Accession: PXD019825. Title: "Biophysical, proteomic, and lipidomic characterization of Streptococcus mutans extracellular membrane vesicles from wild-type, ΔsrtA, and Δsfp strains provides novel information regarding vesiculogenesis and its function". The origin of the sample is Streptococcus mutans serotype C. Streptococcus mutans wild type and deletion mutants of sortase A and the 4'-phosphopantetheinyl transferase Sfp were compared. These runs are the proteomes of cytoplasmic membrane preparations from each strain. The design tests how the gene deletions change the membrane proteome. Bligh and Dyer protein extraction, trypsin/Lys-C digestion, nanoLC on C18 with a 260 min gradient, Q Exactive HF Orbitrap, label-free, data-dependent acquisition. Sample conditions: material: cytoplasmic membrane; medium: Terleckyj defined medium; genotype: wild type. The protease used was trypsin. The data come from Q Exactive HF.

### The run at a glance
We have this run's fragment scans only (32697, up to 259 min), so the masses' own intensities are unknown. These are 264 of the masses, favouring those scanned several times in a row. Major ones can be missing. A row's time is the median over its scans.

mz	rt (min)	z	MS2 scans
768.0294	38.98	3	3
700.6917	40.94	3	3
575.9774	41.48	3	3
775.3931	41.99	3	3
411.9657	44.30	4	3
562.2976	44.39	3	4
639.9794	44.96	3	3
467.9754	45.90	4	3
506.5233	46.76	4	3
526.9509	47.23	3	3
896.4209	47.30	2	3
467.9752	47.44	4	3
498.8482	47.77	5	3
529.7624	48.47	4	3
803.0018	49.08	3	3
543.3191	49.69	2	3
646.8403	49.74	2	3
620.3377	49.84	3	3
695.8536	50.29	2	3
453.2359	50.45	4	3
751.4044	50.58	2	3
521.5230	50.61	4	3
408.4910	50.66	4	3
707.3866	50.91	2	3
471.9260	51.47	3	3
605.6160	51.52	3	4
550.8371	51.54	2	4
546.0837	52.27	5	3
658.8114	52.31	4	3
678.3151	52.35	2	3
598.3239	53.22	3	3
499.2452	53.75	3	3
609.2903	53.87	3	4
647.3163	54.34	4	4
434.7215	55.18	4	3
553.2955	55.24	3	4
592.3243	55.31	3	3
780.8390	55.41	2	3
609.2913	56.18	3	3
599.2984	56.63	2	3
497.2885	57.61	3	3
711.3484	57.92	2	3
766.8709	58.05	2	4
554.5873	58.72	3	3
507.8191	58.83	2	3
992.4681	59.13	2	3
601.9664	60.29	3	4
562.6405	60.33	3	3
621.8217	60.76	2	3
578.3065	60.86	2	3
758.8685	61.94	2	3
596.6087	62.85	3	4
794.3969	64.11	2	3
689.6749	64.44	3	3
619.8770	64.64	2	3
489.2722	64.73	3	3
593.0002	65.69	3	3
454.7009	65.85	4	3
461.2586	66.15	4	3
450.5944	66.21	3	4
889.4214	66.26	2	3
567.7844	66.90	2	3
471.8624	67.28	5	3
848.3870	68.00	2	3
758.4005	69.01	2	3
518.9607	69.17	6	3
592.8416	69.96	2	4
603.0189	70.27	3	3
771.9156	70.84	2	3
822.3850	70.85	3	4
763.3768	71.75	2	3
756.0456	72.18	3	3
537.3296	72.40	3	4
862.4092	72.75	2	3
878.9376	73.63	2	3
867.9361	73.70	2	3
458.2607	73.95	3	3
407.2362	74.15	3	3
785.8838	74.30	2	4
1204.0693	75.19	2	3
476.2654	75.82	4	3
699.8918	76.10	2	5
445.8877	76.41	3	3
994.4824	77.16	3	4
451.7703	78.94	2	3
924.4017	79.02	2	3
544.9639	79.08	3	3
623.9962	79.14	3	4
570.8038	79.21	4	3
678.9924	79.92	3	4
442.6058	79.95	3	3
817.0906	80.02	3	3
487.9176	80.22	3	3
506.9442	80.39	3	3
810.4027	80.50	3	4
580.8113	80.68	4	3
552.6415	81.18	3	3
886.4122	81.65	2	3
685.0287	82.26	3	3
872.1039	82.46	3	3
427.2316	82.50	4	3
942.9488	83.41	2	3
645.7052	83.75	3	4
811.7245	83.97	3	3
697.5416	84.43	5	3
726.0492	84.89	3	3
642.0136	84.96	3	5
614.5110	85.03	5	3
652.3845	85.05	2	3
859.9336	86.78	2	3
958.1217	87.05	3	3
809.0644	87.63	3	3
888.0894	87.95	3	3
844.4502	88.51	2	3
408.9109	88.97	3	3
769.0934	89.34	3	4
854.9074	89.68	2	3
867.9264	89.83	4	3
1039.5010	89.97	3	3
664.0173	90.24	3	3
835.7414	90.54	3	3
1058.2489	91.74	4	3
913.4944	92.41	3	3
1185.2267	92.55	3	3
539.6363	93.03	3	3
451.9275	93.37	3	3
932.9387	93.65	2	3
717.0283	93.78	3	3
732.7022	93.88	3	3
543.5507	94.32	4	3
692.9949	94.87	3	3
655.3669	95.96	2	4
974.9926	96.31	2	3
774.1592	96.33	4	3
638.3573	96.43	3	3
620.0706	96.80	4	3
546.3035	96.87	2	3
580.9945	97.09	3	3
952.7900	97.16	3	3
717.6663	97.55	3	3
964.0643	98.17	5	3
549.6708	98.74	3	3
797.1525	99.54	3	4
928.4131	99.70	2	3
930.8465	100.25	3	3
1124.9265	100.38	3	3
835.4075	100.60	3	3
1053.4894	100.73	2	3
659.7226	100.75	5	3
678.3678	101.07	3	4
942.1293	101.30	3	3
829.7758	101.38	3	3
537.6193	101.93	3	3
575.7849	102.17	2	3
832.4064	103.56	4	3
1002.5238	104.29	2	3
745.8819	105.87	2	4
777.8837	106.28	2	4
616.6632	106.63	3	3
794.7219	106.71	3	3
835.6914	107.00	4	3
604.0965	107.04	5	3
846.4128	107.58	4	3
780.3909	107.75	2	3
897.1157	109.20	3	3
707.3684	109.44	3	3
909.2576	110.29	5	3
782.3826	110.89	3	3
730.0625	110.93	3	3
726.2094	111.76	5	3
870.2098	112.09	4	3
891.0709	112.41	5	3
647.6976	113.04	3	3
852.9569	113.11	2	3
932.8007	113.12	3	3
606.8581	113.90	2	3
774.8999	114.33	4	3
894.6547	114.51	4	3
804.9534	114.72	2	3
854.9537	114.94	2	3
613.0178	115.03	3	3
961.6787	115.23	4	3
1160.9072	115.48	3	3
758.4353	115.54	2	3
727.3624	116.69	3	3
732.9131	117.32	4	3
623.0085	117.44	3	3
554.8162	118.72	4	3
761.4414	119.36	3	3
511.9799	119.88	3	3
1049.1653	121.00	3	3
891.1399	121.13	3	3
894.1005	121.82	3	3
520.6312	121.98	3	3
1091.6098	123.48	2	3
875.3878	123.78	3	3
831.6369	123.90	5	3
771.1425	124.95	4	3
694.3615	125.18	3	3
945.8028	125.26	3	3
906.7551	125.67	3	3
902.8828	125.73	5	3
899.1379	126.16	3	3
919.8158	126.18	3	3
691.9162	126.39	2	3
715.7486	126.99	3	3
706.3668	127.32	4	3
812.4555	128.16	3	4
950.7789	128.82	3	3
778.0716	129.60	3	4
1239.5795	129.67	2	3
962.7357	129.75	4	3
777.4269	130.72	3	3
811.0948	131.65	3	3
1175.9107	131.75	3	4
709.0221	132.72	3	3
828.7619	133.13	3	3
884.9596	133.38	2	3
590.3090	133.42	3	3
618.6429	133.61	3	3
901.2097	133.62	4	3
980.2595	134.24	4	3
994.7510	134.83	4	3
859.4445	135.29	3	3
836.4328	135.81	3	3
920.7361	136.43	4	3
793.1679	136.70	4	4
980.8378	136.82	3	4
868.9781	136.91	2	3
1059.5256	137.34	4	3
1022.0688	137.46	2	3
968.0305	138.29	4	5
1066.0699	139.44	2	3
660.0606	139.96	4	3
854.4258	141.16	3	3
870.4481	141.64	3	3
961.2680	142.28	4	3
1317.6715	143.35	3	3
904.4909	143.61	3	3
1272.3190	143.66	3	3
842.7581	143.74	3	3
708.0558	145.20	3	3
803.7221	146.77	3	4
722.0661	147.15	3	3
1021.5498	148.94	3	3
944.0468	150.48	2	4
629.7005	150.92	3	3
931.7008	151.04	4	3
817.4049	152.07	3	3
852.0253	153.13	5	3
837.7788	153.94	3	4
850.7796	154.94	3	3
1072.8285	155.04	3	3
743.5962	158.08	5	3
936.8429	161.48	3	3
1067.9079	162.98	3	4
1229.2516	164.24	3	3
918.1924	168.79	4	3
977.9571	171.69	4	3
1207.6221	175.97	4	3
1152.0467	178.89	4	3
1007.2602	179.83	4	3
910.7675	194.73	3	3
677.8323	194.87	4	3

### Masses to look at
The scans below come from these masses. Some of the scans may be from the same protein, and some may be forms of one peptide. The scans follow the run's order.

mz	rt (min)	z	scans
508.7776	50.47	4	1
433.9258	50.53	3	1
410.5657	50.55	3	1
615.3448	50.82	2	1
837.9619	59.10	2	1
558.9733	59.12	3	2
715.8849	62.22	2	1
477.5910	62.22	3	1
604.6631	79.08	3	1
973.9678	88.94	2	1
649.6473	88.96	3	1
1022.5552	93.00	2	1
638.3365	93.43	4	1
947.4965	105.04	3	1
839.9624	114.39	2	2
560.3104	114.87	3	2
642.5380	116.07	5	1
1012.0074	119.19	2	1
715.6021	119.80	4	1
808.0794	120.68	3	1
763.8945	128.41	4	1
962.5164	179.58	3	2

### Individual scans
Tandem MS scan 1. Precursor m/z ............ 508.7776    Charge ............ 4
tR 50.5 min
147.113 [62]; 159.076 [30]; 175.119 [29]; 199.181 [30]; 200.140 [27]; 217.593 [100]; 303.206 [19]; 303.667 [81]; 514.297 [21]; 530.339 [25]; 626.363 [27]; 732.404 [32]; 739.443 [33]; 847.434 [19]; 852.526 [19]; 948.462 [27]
Sequence: IINRLELMTTDSN(+0.98)NLKR
Estimated probability: 85%
Competing matches: IINRLELMTTDSNN(+0.98)LKR, 5%
The site of the modification is ambiguous.
Protein: DUF1797 family protein (SMU_564, Q8DVC8)
Interpreted peaks (best match): [(739.443, "b6"), (732.404, "y6"), (199.181, "a2"), (175.119, "y1"), (948.462, "y8"), (200.140, "y3-17^2"), (530.339, "y4"), (852.526, "b7"), (847.434, "y7")]

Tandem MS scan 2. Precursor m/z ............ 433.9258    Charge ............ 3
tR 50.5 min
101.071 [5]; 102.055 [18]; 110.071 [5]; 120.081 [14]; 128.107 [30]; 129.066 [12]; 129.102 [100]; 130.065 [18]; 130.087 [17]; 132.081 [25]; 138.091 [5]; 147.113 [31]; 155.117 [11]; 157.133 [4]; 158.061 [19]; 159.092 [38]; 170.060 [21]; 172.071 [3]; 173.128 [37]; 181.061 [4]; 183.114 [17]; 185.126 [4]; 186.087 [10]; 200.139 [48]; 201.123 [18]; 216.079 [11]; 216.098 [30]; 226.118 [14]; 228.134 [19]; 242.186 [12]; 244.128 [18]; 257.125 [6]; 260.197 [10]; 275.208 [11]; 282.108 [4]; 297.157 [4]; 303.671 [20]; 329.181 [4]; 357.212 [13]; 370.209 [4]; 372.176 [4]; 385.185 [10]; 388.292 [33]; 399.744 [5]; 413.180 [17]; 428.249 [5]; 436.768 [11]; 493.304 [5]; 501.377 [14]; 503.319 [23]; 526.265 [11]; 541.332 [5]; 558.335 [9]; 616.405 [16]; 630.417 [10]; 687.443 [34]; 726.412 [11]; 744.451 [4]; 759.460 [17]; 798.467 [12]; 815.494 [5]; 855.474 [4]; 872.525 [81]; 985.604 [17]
Sequence: VTNLGQALDKLK
Estimated probability: 99%
Protein: tRNA/rRNA methyltransferase (SMU_164, Q8DWA3)
Interpreted peaks: [(129.102, "y1-18"), (872.525, "y8"), (173.128, "a2"), (687.443, "y6"), (388.292, "y3"), (147.113, "y1"), (503.319, "y4"), (201.123, "b2"), (183.114, "b2-18"), (130.087, "y1-17"), (985.604, "y9"), (616.405, "y5"), (357.212, "internal LDK"), (242.186, "y2-18"), (798.467, "y7-17"), (436.768, "y8^2"), (260.197, "y2"), (257.125, "internal GQA"), (493.304, "y9^2"), (428.249, "b4"), (101.071, "imm(Q)"), (399.744, "y7-17^2"), (541.332, "y10-18^2"), (815.494, "y7"), (370.209, "internal LGQA"), (297.157, "b3-18"), (329.181, "internal TNL")]

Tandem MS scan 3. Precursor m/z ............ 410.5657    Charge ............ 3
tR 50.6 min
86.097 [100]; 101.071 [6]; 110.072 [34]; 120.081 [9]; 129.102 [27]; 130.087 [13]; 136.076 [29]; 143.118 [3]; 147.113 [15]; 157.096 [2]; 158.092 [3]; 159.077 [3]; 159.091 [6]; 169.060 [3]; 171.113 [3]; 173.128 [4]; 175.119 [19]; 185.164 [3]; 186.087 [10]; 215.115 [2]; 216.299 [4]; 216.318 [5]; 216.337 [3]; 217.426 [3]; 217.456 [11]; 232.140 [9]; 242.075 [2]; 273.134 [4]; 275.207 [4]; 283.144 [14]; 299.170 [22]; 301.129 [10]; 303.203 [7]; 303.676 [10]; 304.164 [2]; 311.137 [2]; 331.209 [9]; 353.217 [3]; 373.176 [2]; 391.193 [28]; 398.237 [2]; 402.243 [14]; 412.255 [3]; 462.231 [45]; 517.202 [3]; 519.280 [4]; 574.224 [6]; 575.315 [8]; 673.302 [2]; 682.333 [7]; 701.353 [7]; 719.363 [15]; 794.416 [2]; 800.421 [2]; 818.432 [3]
Sequence: IGQLVGSLASER
Estimated probability: 99%
Protein: UPF0210 protein SMU_73 (SMU_73, Q8DWH7)
Interpreted peaks: [(86.097, "imm(L/I)"), (462.231, "y4"), (391.193, "y3"), (129.102, "internal VG-28"), (299.170, "b3"), (175.119, "y1"), (719.363, "y7"), (186.087, "internal GQ"), (575.315, "y5"), (701.353, "y7-18"), (101.071, "imm(Q)"), (171.113, "b2"), (158.092, "y1-17"), (143.118, "a2"), (412.255, "b4"), (818.432, "y8"), (159.077, "internal AS"), (304.164, "y2"), (800.421, "y8-18"), (398.237, "internal GQLV"), (157.096, "internal VG")]

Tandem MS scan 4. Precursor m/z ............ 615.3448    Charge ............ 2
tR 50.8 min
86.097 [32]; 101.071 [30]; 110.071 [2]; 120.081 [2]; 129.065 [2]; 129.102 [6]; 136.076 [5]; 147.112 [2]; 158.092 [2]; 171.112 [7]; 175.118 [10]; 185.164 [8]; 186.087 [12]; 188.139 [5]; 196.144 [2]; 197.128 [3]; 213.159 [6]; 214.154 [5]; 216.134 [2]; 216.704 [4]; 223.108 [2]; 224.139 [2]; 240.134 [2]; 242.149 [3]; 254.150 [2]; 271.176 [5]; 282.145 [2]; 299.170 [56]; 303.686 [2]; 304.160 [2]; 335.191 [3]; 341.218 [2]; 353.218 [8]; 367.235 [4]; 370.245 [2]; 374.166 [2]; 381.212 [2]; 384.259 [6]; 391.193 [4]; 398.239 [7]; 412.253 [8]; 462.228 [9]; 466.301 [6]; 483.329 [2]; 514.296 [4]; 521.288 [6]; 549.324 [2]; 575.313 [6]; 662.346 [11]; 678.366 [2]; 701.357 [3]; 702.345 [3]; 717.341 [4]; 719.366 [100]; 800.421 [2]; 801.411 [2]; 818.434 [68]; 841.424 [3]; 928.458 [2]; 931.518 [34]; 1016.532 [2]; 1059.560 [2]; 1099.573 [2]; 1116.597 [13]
Same neutral mass as scan 3, in a different charge state and at about the same time. The peaks in common include that scan's b4, y1, y2, y3, y4, y5, y7 and y8.
Sequence: IGQLVGSLASER
Estimated probability: 99%
Protein: UPF0210 protein SMU_73 (SMU_73, Q8DWH7)
Interpreted peaks: [(719.366, "y7"), (818.434, "y8"), (299.170, "b3"), (931.518, "y9"), (86.097, "imm(L/I)"), (101.071, "imm(Q)"), (1116.597, "y11"), (186.087, "internal GQ"), (662.346, "y6"), (175.118, "y1"), (462.228, "y4"), (185.164, "internal LV-28"), (412.253, "b4"), (398.239, "internal GQLV"), (171.112, "b2"), (384.259, "a4"), (575.313, "y5"), (521.288, "y10-18^2"), (213.159, "internal LV"), (214.154, "internal QL-28"), (271.176, "a3"), (391.193, "y3"), (242.149, "internal QL"), (701.357, "y7-18"), (702.345, "y7-17"), (800.421, "y8-18"), (374.166, "y3-17"), (801.411, "y8-17"), (282.145, "b3-17"), (304.160, "y2"), (1099.573, "y11-17"), (158.092, "y1-17"), (341.218, "internal QLV")]
Likely also present: SKLSADDVTSYETITSK, charge 3, m/z 615.64; its peaks: y1 147.112, b2 216.134, y3 335.191, y5 549.324, y6 678.366, b7 717.341, y7 841.424, y8 928.458

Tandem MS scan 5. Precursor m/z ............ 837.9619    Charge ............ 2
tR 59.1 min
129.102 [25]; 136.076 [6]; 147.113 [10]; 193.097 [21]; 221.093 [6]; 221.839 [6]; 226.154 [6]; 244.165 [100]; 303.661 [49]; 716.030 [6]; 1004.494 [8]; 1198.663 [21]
Sequence: GYQKGDEILINSIPK
Estimated probability: 90%
Protein: UPF0210 protein SMU_73 (SMU_73, Q8DWH7)
Interpreted peaks: [(244.165, "y2"), (129.102, "y1-18"), (1198.663, "y11"), (193.097, "a2"), (147.113, "y1"), (1004.494, "b9"), (136.076, "imm(Y)"), (221.093, "b2"), (226.154, "y2-18")]

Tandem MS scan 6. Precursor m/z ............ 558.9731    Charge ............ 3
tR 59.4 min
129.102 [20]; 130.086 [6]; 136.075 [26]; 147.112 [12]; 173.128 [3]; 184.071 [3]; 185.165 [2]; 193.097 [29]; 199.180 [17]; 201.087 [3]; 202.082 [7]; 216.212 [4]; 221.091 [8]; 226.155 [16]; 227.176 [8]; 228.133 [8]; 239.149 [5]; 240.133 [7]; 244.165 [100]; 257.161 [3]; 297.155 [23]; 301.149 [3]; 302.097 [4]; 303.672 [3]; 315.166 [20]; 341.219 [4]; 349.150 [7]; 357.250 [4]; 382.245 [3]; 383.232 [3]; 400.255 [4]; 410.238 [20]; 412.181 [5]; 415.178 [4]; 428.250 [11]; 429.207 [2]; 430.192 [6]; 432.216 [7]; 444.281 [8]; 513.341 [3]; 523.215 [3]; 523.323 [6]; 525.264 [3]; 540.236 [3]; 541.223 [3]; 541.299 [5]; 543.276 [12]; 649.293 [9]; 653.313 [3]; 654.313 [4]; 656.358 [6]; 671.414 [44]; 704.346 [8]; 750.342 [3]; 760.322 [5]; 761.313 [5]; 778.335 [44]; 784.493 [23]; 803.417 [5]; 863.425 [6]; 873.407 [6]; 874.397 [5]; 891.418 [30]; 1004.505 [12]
The same neutral mass as scan 5, in a different charge state and at about the same time. Shared peaks include that scan's b2, b9, y1 and y2.
Sequence: GYQKGDEILINSIPK
Estimated probability: 99%
Protein: UPF0210 protein SMU_73 (SMU_73, Q8DWH7)
Interpreted peaks: [(244.165, "y2"), (778.335, "b7"), (671.414, "y6"), (891.418, "b8"), (193.097, "a2"), (136.075, "imm(Y)"), (297.155, "internal INS-18"), (784.493, "y7"), (315.166, "internal INS"), (129.102, "y1-18"), (199.180, "internal IL-28"), (226.155, "y2-18"), (147.112, "y1"), (1004.505, "b9"), (428.250, "internal LINS"), (649.293, "b6"), (221.091, "b2"), (227.176, "internal IL"), (228.133, "internal IN"), (444.281, "y4"), (202.082, "internal NS"), (349.150, "b3"), (873.407, "b8-18"), (430.192, "internal KGDE"), (130.086, "y1-17"), (863.425, "a8"), (760.322, "b7-18"), (541.299, "y5-17"), (761.313, "b7-17"), (874.397, "b8-17"), (357.250, "y3"), (341.219, "internal LIN"), (302.097, "internal GDE"), (301.149, "internal KGD"), (750.342, "a7"), (257.161, "internal QK"), (184.071, "internal NS-18"), (429.207, "internal QKGD")]

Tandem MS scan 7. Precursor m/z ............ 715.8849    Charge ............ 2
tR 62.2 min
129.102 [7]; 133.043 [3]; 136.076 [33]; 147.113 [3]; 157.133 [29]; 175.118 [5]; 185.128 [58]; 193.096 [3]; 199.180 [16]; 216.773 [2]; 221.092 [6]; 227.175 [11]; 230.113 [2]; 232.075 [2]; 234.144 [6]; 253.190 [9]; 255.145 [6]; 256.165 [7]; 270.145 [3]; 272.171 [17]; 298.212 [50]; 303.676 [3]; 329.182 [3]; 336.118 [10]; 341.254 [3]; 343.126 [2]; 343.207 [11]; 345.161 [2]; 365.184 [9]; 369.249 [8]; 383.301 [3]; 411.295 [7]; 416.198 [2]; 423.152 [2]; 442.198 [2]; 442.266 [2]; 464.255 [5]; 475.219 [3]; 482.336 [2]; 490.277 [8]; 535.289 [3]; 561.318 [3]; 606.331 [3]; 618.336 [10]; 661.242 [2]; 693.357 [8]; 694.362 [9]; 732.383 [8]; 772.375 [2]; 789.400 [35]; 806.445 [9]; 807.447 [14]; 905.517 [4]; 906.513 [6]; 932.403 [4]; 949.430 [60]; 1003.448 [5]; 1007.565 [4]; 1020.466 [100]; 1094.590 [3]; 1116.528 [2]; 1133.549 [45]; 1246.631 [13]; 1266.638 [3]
Sequence: AIIIAC(+57.02)GNGAFAPR
Estimated probability: 99%
Protein: Ferredoxin--NADP reductase (SMU_869, Q8DUN5)
Interpreted peaks: [(1020.466, "y10"), (949.430, "y9"), (185.128, "b2"), (298.212, "b3"), (1133.549, "y11"), (789.400, "y8"), (157.133, "a2"), (272.171, "y2"), (199.180, "internal II-28"), (1246.631, "y12"), (227.175, "internal II"), (343.207, "y3"), (618.336, "y6"), (490.277, "y4"), (732.383, "y7"), (411.295, "b4"), (255.145, "y2-17"), (175.118, "y1"), (1003.448, "y10-17"), (932.403, "y9-17"), (561.318, "y5"), (133.043, "imm(C(cam))"), (475.219, "y9^2"), (383.301, "a4"), (232.075, "internal AC(+57.02)"), (345.161, "internal IAC(+57.02)"), (482.336, "b5"), (772.375, "y8-17"), (1116.528, "y11-17")]
Likely also present: YGDSTVLSAAVMSK, charge 2, m/z 714.85; its peaks: y1 147.113, b2 221.092, y2 234.144, b3 336.118, y3 365.184, b4 423.152, y4 464.255, y5 535.289, y6 606.331, y7 693.357, y8 806.445, y9 905.517

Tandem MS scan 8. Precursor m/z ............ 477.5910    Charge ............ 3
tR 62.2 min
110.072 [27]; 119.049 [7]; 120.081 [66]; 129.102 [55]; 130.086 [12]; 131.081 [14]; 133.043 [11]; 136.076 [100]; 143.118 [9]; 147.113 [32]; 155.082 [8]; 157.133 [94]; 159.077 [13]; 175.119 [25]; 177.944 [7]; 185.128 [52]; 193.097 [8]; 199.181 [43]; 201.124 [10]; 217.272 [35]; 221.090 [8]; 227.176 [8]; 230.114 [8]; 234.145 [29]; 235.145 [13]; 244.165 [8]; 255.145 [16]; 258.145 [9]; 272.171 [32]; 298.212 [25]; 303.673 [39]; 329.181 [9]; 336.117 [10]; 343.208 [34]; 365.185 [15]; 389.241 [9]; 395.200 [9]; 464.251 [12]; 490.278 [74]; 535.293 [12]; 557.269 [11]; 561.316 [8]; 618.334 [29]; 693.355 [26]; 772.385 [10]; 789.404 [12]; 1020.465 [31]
The same neutral mass as scan 7, in a different charge state and at about the same time. Recurring here: scan 7's y1, y2, y3, y4, y5, y6, y8 and y10.
Sequence: AIIIAC(+57.02)GNGAFAPR
Estimated probability: 99%
Protein: Ferredoxin--NADP reductase (SMU_869, Q8DUN5)
Interpreted peaks: [(157.133, "a2"), (490.278, "y4"), (120.081, "imm(F)"), (185.128, "b2"), (199.181, "internal II-28"), (343.208, "y3"), (272.171, "y2"), (1020.465, "y10"), (618.334, "y6"), (298.212, "b3"), (175.119, "y1"), (255.145, "y2-17"), (789.404, "y8"), (133.043, "imm(C(cam))"), (395.200, "y8^2"), (561.316, "y5"), (227.176, "internal II")]
Likely also present: YGDSTVLSAAVMSK, charge 3, m/z 476.91; its peaks: y1 147.113, b2 221.090, y2 234.145, b3 336.117, y3 365.185, y4 464.251, y5 535.293, y7 693.355

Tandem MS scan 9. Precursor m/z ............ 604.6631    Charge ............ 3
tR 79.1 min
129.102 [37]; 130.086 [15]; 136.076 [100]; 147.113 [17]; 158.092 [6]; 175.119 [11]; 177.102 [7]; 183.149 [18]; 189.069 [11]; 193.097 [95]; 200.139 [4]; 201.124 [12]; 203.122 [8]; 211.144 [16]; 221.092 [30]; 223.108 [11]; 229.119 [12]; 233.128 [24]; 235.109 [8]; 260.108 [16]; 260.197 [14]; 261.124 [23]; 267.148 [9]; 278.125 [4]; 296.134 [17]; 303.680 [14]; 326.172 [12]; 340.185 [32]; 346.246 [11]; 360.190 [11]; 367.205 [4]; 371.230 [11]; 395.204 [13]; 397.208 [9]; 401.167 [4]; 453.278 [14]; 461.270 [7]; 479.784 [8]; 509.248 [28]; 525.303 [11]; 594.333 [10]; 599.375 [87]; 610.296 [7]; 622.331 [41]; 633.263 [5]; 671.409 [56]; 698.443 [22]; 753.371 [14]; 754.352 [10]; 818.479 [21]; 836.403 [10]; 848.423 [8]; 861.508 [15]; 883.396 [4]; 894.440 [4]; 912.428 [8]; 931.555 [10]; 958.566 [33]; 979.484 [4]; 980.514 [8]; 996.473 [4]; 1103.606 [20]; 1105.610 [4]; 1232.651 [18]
Sequence: ASHVNIMTPYVPLELK
Estimated probability: 99%
Protein: a variant or close relative of Ferredoxin--NADP reductase (SMU_869, Q8DUN5)
Interpreted peaks: [(136.076, "imm(Y)"), (599.375, "y5"), (622.331, "b6"), (129.102, "y1-18"), (958.566, "y8"), (340.185, "internal PLE"), (509.248, "b5"), (698.443, "y6"), (147.113, "y1"), (296.134, "b3"), (130.086, "y1-17"), (861.508, "y7"), (260.197, "y2"), (753.371, "b7"), (395.204, "b4"), (360.190, "internal PYV"), (371.230, "y3-18"), (594.333, "a6"), (836.403, "b8-18"), (479.784, "y8^2"), (278.125, "b3-18")]

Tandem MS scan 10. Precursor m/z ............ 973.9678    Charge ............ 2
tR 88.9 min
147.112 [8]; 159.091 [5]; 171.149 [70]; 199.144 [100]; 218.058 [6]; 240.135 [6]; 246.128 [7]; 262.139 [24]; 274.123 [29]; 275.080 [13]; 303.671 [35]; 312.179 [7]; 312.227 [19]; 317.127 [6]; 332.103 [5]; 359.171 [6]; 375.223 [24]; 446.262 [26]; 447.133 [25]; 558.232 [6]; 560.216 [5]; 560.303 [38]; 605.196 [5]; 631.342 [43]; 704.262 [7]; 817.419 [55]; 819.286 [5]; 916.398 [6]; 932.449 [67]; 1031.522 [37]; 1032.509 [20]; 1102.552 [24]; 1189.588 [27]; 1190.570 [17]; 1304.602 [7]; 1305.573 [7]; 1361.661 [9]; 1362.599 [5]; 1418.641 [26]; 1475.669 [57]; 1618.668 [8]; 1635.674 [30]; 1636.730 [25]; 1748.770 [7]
Sequence: VVIC(+57.02)GGGDSAVDWANALDK
Estimated probability: 99%
Protein: Ferredoxin--NADP reductase (SMU_869, Q8DUN5)
Interpreted peaks: [(199.144, "b2"), (171.149, "a2"), (932.449, "y8"), (1475.669, "y15"), (817.419, "y7"), (631.342, "y6"), (560.303, "y5"), (1031.522, "y9"), (274.123, "internal IC(+57.02)"), (1189.588, "y11"), (446.262, "y4"), (1418.641, "y14"), (1102.552, "y10"), (375.223, "y3"), (262.139, "y2"), (312.227, "b3"), (275.080, "internal C(+57.02)GG"), (147.112, "y1"), (1618.668, "y16-17"), (246.128, "internal IC(+57.02)-28"), (1304.602, "y12"), (1748.770, "y17"), (218.058, "internal C(+57.02)G"), (159.091, "imm(W)"), (332.103, "internal C(+57.02)GGG")]

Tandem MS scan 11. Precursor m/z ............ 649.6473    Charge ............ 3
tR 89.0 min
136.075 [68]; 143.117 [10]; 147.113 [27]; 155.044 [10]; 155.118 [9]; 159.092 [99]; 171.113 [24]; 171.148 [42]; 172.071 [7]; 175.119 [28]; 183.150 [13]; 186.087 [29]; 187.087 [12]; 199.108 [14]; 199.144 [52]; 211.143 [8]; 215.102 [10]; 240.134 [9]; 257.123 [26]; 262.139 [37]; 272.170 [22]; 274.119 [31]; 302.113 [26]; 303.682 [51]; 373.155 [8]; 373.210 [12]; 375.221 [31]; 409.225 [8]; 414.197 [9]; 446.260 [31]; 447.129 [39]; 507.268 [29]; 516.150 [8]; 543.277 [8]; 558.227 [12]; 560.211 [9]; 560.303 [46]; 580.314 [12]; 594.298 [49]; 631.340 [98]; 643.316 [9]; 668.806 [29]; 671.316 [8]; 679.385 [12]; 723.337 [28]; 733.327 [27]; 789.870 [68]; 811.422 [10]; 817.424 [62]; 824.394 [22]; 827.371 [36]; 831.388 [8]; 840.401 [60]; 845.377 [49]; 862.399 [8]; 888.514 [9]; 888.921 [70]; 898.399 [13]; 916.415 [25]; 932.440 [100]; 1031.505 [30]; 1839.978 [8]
Same neutral mass as scan 10, in a different charge state and at about the same time. Recurring here: that scan's y2, y3, y4, y5, y6, y7, y8 and y9.
Sequence: VVIC(+57.02)GGGDSAVDWANALDK
Estimated probability: 99%
Protein: Ferredoxin--NADP reductase (SMU_869, Q8DUN5)
Interpreted peaks: [(932.440, "y8"), (159.092, "imm(W)"), (631.340, "y6"), (817.424, "y7"), (199.144, "b2"), (845.377, "b9"), (560.303, "y5"), (171.148, "a2"), (262.139, "y2"), (827.371, "b9-18"), (375.221, "y3"), (446.260, "y4"), (274.119, "internal IC(+57.02)"), (1031.505, "y9"), (186.087, "internal AN"), (147.113, "y1"), (302.113, "internal DW"), (257.123, "internal ANA"), (916.415, "b10"), (171.113, "internal AV"), (898.399, "b10-18"), (215.102, "internal VD"), (143.117, "internal AV-28"), (414.197, "internal NALD"), (643.316, "b7"), (543.277, "y5-17"), (172.071, "internal GGG")]

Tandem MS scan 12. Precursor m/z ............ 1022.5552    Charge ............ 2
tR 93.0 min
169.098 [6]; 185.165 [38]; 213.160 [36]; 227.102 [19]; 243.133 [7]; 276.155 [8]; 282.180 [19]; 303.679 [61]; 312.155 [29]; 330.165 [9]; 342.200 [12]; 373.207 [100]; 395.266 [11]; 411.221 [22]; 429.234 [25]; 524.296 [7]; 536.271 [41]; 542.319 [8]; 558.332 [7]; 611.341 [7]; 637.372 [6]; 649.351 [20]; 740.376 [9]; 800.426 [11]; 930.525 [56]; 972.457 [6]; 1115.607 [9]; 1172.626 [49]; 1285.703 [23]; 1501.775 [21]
Sequence: VIESLSELGGQPAILYPEK with an M+1 precursor
Estimated probability: 99%
Protein: Ferredoxin--NADP reductase (SMU_869, Q8DUN5)
Interpreted peaks: [(373.207, "y3"), (930.525, "y8"), (1172.626, "y11"), (536.271, "y4"), (185.165, "a2"), (213.160, "b2"), (312.155, "internal IES-18"), (429.234, "b4"), (1285.703, "y12"), (411.221, "b4-18"), (1501.775, "y14"), (649.351, "y5"), (282.180, "internal PAI"), (227.102, "internal PE"), (342.200, "b3"), (395.266, "internal PAIL"), (740.376, "b7-18"), (330.165, "internal IES"), (1115.607, "y10"), (542.319, "b5"), (276.155, "y2"), (243.133, "internal IE"), (611.341, "b6-18"), (169.098, "internal PA")]

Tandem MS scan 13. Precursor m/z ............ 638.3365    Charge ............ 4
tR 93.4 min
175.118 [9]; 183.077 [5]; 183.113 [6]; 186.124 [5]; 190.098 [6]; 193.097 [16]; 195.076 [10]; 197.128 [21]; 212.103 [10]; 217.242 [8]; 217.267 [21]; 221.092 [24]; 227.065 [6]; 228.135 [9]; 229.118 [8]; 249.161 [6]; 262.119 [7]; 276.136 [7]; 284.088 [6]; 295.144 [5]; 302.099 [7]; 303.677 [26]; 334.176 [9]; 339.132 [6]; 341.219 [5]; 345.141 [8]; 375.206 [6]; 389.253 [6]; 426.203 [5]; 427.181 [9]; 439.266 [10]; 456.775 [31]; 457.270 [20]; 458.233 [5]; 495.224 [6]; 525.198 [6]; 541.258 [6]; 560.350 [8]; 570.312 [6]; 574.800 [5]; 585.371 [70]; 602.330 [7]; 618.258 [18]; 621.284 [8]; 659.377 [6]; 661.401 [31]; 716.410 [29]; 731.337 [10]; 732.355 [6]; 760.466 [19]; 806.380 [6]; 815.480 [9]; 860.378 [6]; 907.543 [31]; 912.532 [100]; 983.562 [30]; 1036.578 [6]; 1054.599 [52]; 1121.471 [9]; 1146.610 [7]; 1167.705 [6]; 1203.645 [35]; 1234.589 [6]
Sequence: GKEGDMIEFGGLLGYAPVMPVNKK
Estimated probability: 90%
Protein: UPF0210 protein SMU_73 (SMU_73, Q8DWH7)
Interpreted peaks: [(912.532, "y8"), (585.371, "y5"), (1203.645, "y11"), (456.775, "y8^2"), (983.562, "y9"), (716.410, "y6"), (221.092, "internal GY"), (197.128, "internal PV"), (618.258, "b6"), (193.097, "internal GY-28"), (439.266, "internal PVNK"), (731.337, "b7"), (228.135, "internal GGL"), (1121.471, "b11"), (334.176, "internal LGY"), (815.480, "y7"), (602.330, "y11^2"), (302.099, "internal EGD"), (262.119, "internal FGG"), (495.224, "b9-18^2"), (860.378, "b8"), (1234.589, "b12"), (284.088, "internal EGD-18"), (389.253, "y3"), (341.219, "internal GGLL"), (186.124, "b2")]

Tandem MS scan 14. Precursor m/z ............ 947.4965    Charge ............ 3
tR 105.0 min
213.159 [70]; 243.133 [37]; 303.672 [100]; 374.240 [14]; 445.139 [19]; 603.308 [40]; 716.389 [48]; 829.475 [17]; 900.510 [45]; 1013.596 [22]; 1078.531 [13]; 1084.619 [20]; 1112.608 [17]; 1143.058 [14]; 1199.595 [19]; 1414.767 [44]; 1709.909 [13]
Sequence: VLEEM(+15.99)GLETIGTHGTTAALALLNDQVK
Estimated probability: 90%
Protein: UPF0210 protein SMU_73 (SMU_73, Q8DWH7)
Interpreted peaks: [(213.159, "b2"), (716.389, "y6"), (900.510, "y8"), (1414.767, "y14"), (603.308, "y5"), (243.133, "internal LE"), (1013.596, "y9"), (1084.619, "y10"), (829.475, "y7"), (374.240, "y3"), (1709.909, "y17")]

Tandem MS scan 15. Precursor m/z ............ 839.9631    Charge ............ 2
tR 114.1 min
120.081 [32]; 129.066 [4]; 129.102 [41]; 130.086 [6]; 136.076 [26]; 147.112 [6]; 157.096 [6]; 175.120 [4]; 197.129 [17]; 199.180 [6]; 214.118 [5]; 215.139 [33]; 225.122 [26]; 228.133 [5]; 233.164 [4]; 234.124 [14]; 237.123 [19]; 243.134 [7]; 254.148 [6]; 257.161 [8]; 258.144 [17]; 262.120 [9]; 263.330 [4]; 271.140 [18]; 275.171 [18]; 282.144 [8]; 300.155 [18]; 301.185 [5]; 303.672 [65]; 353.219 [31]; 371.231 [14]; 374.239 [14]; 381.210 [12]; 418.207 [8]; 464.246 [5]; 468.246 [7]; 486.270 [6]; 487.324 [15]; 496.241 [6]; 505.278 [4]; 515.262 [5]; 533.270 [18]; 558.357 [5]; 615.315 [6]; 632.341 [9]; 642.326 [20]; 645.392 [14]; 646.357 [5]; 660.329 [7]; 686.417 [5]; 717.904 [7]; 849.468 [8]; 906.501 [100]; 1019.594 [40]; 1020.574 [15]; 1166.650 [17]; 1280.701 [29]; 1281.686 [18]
Sequence: EIGVNFIGGFSALVQK
Estimated probability: 99%
Protein: UPF0210 protein SMU_73 (SMU_73, Q8DWH7)
Interpreted peaks: [(906.501, "y9"), (129.102, "y1-18"), (1019.594, "y10"), (215.139, "a2"), (120.081, "imm(F)"), (1280.701, "y12"), (225.122, "b2-18"), (642.326, "b6-18"), (271.140, "internal GVN"), (275.171, "y2"), (300.155, "b3"), (1166.650, "y11"), (258.144, "y2-17"), (487.324, "y4"), (374.239, "y3"), (234.124, "internal NF-28"), (645.392, "y6"), (371.231, "internal SALV"), (381.210, "b4-18"), (632.341, "y12-17^2"), (262.120, "internal NF"), (257.161, "y2-18"), (282.144, "b3-18"), (418.207, "internal GVNF"), (849.468, "y8"), (660.329, "b6"), (243.134, "b2"), (147.112, "y1"), (496.241, "b5-17"), (157.096, "internal GV"), (130.086, "y1-17"), (214.118, "internal VN"), (228.133, "internal VQ"), (558.357, "y5")]

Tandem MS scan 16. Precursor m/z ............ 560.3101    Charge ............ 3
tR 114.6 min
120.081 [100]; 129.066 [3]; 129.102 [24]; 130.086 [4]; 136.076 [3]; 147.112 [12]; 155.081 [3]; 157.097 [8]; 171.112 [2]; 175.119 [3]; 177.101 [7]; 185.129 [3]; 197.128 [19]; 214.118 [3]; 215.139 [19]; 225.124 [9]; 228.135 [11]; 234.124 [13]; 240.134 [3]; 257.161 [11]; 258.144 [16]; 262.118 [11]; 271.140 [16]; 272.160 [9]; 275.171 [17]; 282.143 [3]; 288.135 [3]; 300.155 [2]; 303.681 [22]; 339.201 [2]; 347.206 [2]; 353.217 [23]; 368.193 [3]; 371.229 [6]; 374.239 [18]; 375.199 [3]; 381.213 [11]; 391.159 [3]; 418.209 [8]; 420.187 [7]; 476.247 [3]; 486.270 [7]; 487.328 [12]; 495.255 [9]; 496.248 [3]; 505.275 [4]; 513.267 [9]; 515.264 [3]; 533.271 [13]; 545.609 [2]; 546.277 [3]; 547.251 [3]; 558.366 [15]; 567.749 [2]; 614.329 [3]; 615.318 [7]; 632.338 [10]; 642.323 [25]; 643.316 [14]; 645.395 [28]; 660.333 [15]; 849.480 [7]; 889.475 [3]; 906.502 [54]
The same neutral mass as scan 15, at another charge and at about the same time. The peaks in common include scan 15's y1, y2, y3, y4, y5, y6, y8 and y9.
Sequence: EIGVNFIGGFSALVQK
Estimated probability: 99%
Protein: UPF0210 protein SMU_73 (SMU_73, Q8DWH7)
Interpreted peaks: [(120.081, "imm(F)"), (906.502, "y9"), (645.395, "y6"), (642.323, "b6-18"), (129.102, "y1-18"), (215.139, "a2"), (374.239, "y3"), (275.171, "y2"), (258.144, "y2-17"), (271.140, "internal GVN"), (558.366, "y5"), (660.333, "b6"), (234.124, "internal NF-28"), (147.112, "y1"), (487.328, "y4"), (257.161, "y2-18"), (262.118, "internal NF"), (228.135, "internal VQ"), (381.213, "b4-18"), (632.338, "y12-17^2"), (495.255, "b5-18"), (225.124, "b2-18"), (272.160, "a3"), (513.267, "b5"), (418.209, "internal GVNF"), (157.097, "internal GV"), (849.480, "y8"), (371.229, "internal SALV"), (130.086, "y1-17"), (282.143, "b3-18"), (214.118, "internal VN"), (375.199, "internal NFI"), (185.129, "internal AL"), (889.475, "y9-17"), (300.155, "b3"), (171.112, "internal IG")]

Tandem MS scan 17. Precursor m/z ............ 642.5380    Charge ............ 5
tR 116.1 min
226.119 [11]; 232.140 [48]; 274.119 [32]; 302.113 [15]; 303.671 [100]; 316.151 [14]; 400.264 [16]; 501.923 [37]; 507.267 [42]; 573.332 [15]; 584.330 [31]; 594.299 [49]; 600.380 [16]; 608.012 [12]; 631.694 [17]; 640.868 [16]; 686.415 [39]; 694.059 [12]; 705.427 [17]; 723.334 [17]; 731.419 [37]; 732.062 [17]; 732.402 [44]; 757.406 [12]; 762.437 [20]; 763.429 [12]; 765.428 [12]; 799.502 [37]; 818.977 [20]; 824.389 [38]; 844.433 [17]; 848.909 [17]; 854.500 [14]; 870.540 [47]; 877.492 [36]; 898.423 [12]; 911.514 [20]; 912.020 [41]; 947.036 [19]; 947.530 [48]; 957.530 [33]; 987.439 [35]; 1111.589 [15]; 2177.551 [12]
Sequence: VVIC(+57.02)GGGDSAVDWANALDKIAESVTLVHRR
Estimated probability: 90%
Protein: Ferredoxin--NADP reductase (SMU_869, Q8DUN5)
Interpreted peaks: [(912.020, "y16^2 13C"), (584.330, "y10^2"), (818.977, "y14^2"), (911.514, "y16^2"), (762.437, "y13^2"), (947.036, "y17^2"), (631.694, "y17^3"), (732.062, "y19^3"), (640.868, "y11^2"), (854.500, "y15^2"), (608.012, "y16^3"), (898.423, "b10-18")]
Likely also present: TVDLSKAELVALIQNAIK, charge 3, m/z 642.71; its peaks: b3 316.151, y5 573.332, y6 686.415, y7 799.502, y8 870.540

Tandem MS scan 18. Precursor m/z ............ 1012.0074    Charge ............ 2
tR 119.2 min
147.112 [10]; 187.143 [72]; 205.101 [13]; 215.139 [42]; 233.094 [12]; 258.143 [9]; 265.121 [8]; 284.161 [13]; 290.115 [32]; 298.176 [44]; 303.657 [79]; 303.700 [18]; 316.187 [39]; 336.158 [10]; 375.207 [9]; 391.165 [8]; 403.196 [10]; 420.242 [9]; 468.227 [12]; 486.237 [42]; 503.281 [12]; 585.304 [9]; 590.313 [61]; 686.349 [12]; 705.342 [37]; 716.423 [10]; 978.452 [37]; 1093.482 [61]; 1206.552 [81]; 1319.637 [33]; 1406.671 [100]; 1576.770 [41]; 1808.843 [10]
Sequence: TITMGISLLDC(+57.02)IDSNIEK
Estimated probability: 99%
Protein: UPF0210 protein SMU_73 (SMU_73, Q8DWH7)
Interpreted peaks: [(1406.671, "y12"), (1206.552, "y10"), (187.143, "a2"), (590.313, "y5"), (1093.482, "y9"), (298.176, "b3-18"), (215.139, "b2"), (486.237, "b5-18"), (1576.770, "y14"), (316.187, "b3"), (705.342, "y6"), (978.452, "y8"), (1319.637, "y11"), (290.115, "internal TMG"), (205.101, "internal TM-28"), (686.349, "b7-18"), (503.281, "y4"), (233.094, "internal TM"), (1808.843, "y16"), (147.112, "y1"), (258.143, "y2-18")]

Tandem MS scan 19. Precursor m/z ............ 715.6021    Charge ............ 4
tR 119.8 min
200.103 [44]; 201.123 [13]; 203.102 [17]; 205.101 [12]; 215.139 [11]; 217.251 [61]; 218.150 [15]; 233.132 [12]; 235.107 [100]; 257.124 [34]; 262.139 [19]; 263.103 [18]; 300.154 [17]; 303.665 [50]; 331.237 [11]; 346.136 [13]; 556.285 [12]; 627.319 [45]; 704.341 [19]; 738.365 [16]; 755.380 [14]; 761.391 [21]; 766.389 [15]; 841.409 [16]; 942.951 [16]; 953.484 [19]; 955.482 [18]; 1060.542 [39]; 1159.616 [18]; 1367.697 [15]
Sequence: DFTENTDIVYGVHAVIESLQANTGHK with an M+1 precursor
Estimated probability: 35%
Competing matches: DFTEN(+0.98)TDIVYGVHAVIESLQANTGHK, 25%; something else, 40%
Deamidation and a 13C precursor both add about 1 Da.
Protein: tRNA/rRNA methyltransferase (SMU_164, Q8DWA3), if the peptide is right
Interpreted peaks (best match): [(235.107, "a2"), (627.319, "y6"), (953.484, "y18-17^2"), (263.103, "b2"), (955.482, "y9"), (738.365, "y7-17"), (755.380, "y7"), (346.136, "b3-18"), (556.285, "y5")]

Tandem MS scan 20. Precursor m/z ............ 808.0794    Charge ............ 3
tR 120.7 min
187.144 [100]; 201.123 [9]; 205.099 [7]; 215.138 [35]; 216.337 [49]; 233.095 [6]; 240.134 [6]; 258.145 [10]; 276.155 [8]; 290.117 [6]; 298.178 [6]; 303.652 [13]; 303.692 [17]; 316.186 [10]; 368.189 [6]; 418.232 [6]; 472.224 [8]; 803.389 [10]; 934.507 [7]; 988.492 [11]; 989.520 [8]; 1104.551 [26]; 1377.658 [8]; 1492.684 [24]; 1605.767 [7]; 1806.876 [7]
Compared with scan 18, the neutral mass is about 399.22 Da heavier. Recurring here: scan 18's b2 and b3. Shifted by that mass: scan 18's y5 to 989.520 (y9 here), y6 to 1104.551 (y10 here), y8 to 1377.658 (y12 here), y9 to 1492.684 (y13 here), y10 to 1605.767 (y14 here).
Sequence: TITMGISLLDC(+57.02)IDSNIEKAAEK
Estimated probability: 90%
Protein: UPF0210 protein SMU_73 (SMU_73, Q8DWH7)
Interpreted peaks: [(187.144, "a2"), (215.138, "b2"), (1104.551, "y10"), (1492.684, "y13"), (988.492, "y18^2"), (316.186, "b3"), (258.145, "y2-18"), (803.389, "y14^2"), (201.123, "internal IS"), (1377.658, "y12"), (989.520, "y9"), (276.155, "y2"), (1605.767, "y14"), (205.099, "internal TM-28"), (290.117, "internal TMG"), (418.232, "y4"), (298.178, "b3-18"), (233.095, "internal TM")]

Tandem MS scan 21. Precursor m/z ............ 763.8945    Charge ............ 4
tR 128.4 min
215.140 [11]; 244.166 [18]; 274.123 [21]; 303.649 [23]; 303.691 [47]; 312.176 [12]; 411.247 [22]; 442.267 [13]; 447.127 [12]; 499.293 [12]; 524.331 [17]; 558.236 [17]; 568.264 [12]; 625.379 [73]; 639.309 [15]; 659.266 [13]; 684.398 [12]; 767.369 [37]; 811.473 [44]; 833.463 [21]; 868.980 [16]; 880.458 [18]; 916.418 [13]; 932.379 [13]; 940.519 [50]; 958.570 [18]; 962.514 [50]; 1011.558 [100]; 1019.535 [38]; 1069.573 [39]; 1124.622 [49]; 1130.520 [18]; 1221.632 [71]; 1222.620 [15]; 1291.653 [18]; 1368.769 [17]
Compared with scan 17, this peptide measures about 156.10 Da lighter. Shifted by that mass, divided by the ion's charge: that scan's y13^2 to 684.398 (y12^2 here), y16^2 to 833.463 (y15^2 here), y17^2 to 868.980 (y16^2 here).
Sequence: VVIC(+57.02)GGGDSAVDWANALDKIAESVTLVHR
Estimated probability: 99%
Protein: Ferredoxin--NADP reductase (SMU_869, Q8DUN5)
Interpreted peaks: [(1011.558, "y9"), (625.379, "y5"), (940.519, "y8"), (1124.622, "y10"), (811.473, "y7"), (1019.535, "y18^2"), (411.247, "y3"), (833.463, "y15^2"), (274.123, "internal IC(+57.02)"), (1130.520, "b12"), (524.331, "y4"), (868.980, "y16^2"), (442.267, "internal KIAE"), (916.418, "b10"), (684.398, "y12^2"), (312.176, "y2"), (215.140, "internal TL")]

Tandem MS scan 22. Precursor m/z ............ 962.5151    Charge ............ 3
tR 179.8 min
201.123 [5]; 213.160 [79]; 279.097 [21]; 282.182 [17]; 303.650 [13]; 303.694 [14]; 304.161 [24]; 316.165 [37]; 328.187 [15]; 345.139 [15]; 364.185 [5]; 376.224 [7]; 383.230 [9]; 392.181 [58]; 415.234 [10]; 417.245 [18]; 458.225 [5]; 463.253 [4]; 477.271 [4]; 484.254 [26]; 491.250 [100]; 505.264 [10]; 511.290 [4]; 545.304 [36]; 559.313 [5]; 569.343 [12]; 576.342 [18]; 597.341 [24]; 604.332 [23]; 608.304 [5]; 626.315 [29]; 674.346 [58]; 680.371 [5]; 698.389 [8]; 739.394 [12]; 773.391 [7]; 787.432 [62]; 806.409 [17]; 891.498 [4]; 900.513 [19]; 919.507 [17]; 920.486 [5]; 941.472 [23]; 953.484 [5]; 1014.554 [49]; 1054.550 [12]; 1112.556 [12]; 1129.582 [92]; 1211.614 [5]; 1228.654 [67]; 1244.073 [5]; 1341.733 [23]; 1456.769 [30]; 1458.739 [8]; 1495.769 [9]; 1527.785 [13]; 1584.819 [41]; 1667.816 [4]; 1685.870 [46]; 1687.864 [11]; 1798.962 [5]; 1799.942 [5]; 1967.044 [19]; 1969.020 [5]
Sequence: VIYDIPAFPAITGADLVDNLIEQLER
Estimated probability: 99%
Protein: Ferredoxin--NADP reductase (SMU_869, Q8DUN5)
Interpreted peaks: [(491.250, "b4"), (1129.582, "y9"), (213.160, "b2"), (1228.654, "y10"), (787.432, "y6"), (392.181, "internal IYD"), (674.346, "y5"), (1014.554, "y8"), (1685.870, "y15"), (1584.819, "y14"), (316.165, "internal PAF"), (545.304, "y4"), (1456.769, "y12"), (484.254, "internal PAFPA"), (597.341, "internal PAFPAI"), (304.161, "y2"), (604.332, "b5"), (1341.733, "y11"), (279.097, "internal YD"), (900.513, "y7"), (1967.044, "y18"), (417.245, "y3"), (576.342, "a5"), (282.182, "internal IPA"), (345.139, "internal TGAD"), (328.187, "internal DLV"), (1527.785, "y13"), (1112.556, "y9-17"), (505.264, "internal IYDI"), (383.230, "internal PAIT"), (376.224, "b3"), (1211.614, "y10-17"), (1798.962, "y16"), (511.290, "internal PAITGA"), (463.253, "a4")]

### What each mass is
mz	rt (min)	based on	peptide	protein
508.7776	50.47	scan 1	IINRLELMTTDSN(+0.98)NLKR (site uncertain)	DUF1797 family protein (Q8DVC8)
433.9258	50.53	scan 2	VTNLGQALDKLK	tRNA/rRNA methyltransferase (Q8DWA3)
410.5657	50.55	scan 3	IGQLVGSLASER	SMU_73
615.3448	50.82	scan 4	IGQLVGSLASER	SMU_73
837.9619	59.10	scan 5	GYQKGDEILINSIPK	SMU_73
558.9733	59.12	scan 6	GYQKGDEILINSIPK	SMU_73
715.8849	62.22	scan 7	AIIIAC(+57.02)GNGAFAPR	SMU_869
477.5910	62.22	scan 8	AIIIAC(+57.02)GNGAFAPR	SMU_869
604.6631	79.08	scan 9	ASHVNIMTPYVPLELK	a variant or close relative of SMU_869
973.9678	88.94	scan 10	VVIC(+57.02)GGGDSAVDWANALDK	SMU_869
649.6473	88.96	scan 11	VVIC(+57.02)GGGDSAVDWANALDK	SMU_869
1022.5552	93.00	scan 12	VIESLSELGGQPAILYPEK with an M+1 precursor	SMU_869
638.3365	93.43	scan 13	GKEGDMIEFGGLLGYAPVMPVNKK	SMU_73
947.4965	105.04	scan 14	VLEEM(+15.99)GLETIGTHGTTAALALLNDQVK	SMU_73
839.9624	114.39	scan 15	EIGVNFIGGFSALVQK	SMU_73
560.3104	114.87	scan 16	EIGVNFIGGFSALVQK	SMU_73
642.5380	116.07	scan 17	VVIC(+57.02)GGGDSAVDWANALDKIAESVTLVHRR	SMU_869
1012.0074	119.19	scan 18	TITMGISLLDC(+57.02)IDSNIEK	SMU_73
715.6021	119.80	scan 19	DFTENTDIVYGVHAVIESLQANTGHK with an M+1 precursor (only a guess)	tRNA/rRNA methyltransferase (Q8DWA3), if the peptide is right
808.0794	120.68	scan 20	TITMGISLLDC(+57.02)IDSNIEKAAEK	SMU_73
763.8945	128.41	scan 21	VVIC(+57.02)GGGDSAVDWANALDKIAESVTLVHR	SMU_869
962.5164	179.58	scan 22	VIYDIPAFPAITGADLVDNLIEQLER	SMU_869

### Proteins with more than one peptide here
- Scans 3, 4, 5, 6, 13, 14, 15, 16, 18 and 20: 7 peptides of UPF0210 protein SMU_73 (SMU_73, Q8DWH7). These scans cover residues 22-43, 105-135, 248-259, 284-310 and 401-424 of its 445 residues.
- Scans 7, 8, 9, 10, 11, 12, 17, 21 and 22: 7 peptides of Ferredoxin--NADP reductase (SMU_869, Q8DUN5) or of its close relatives.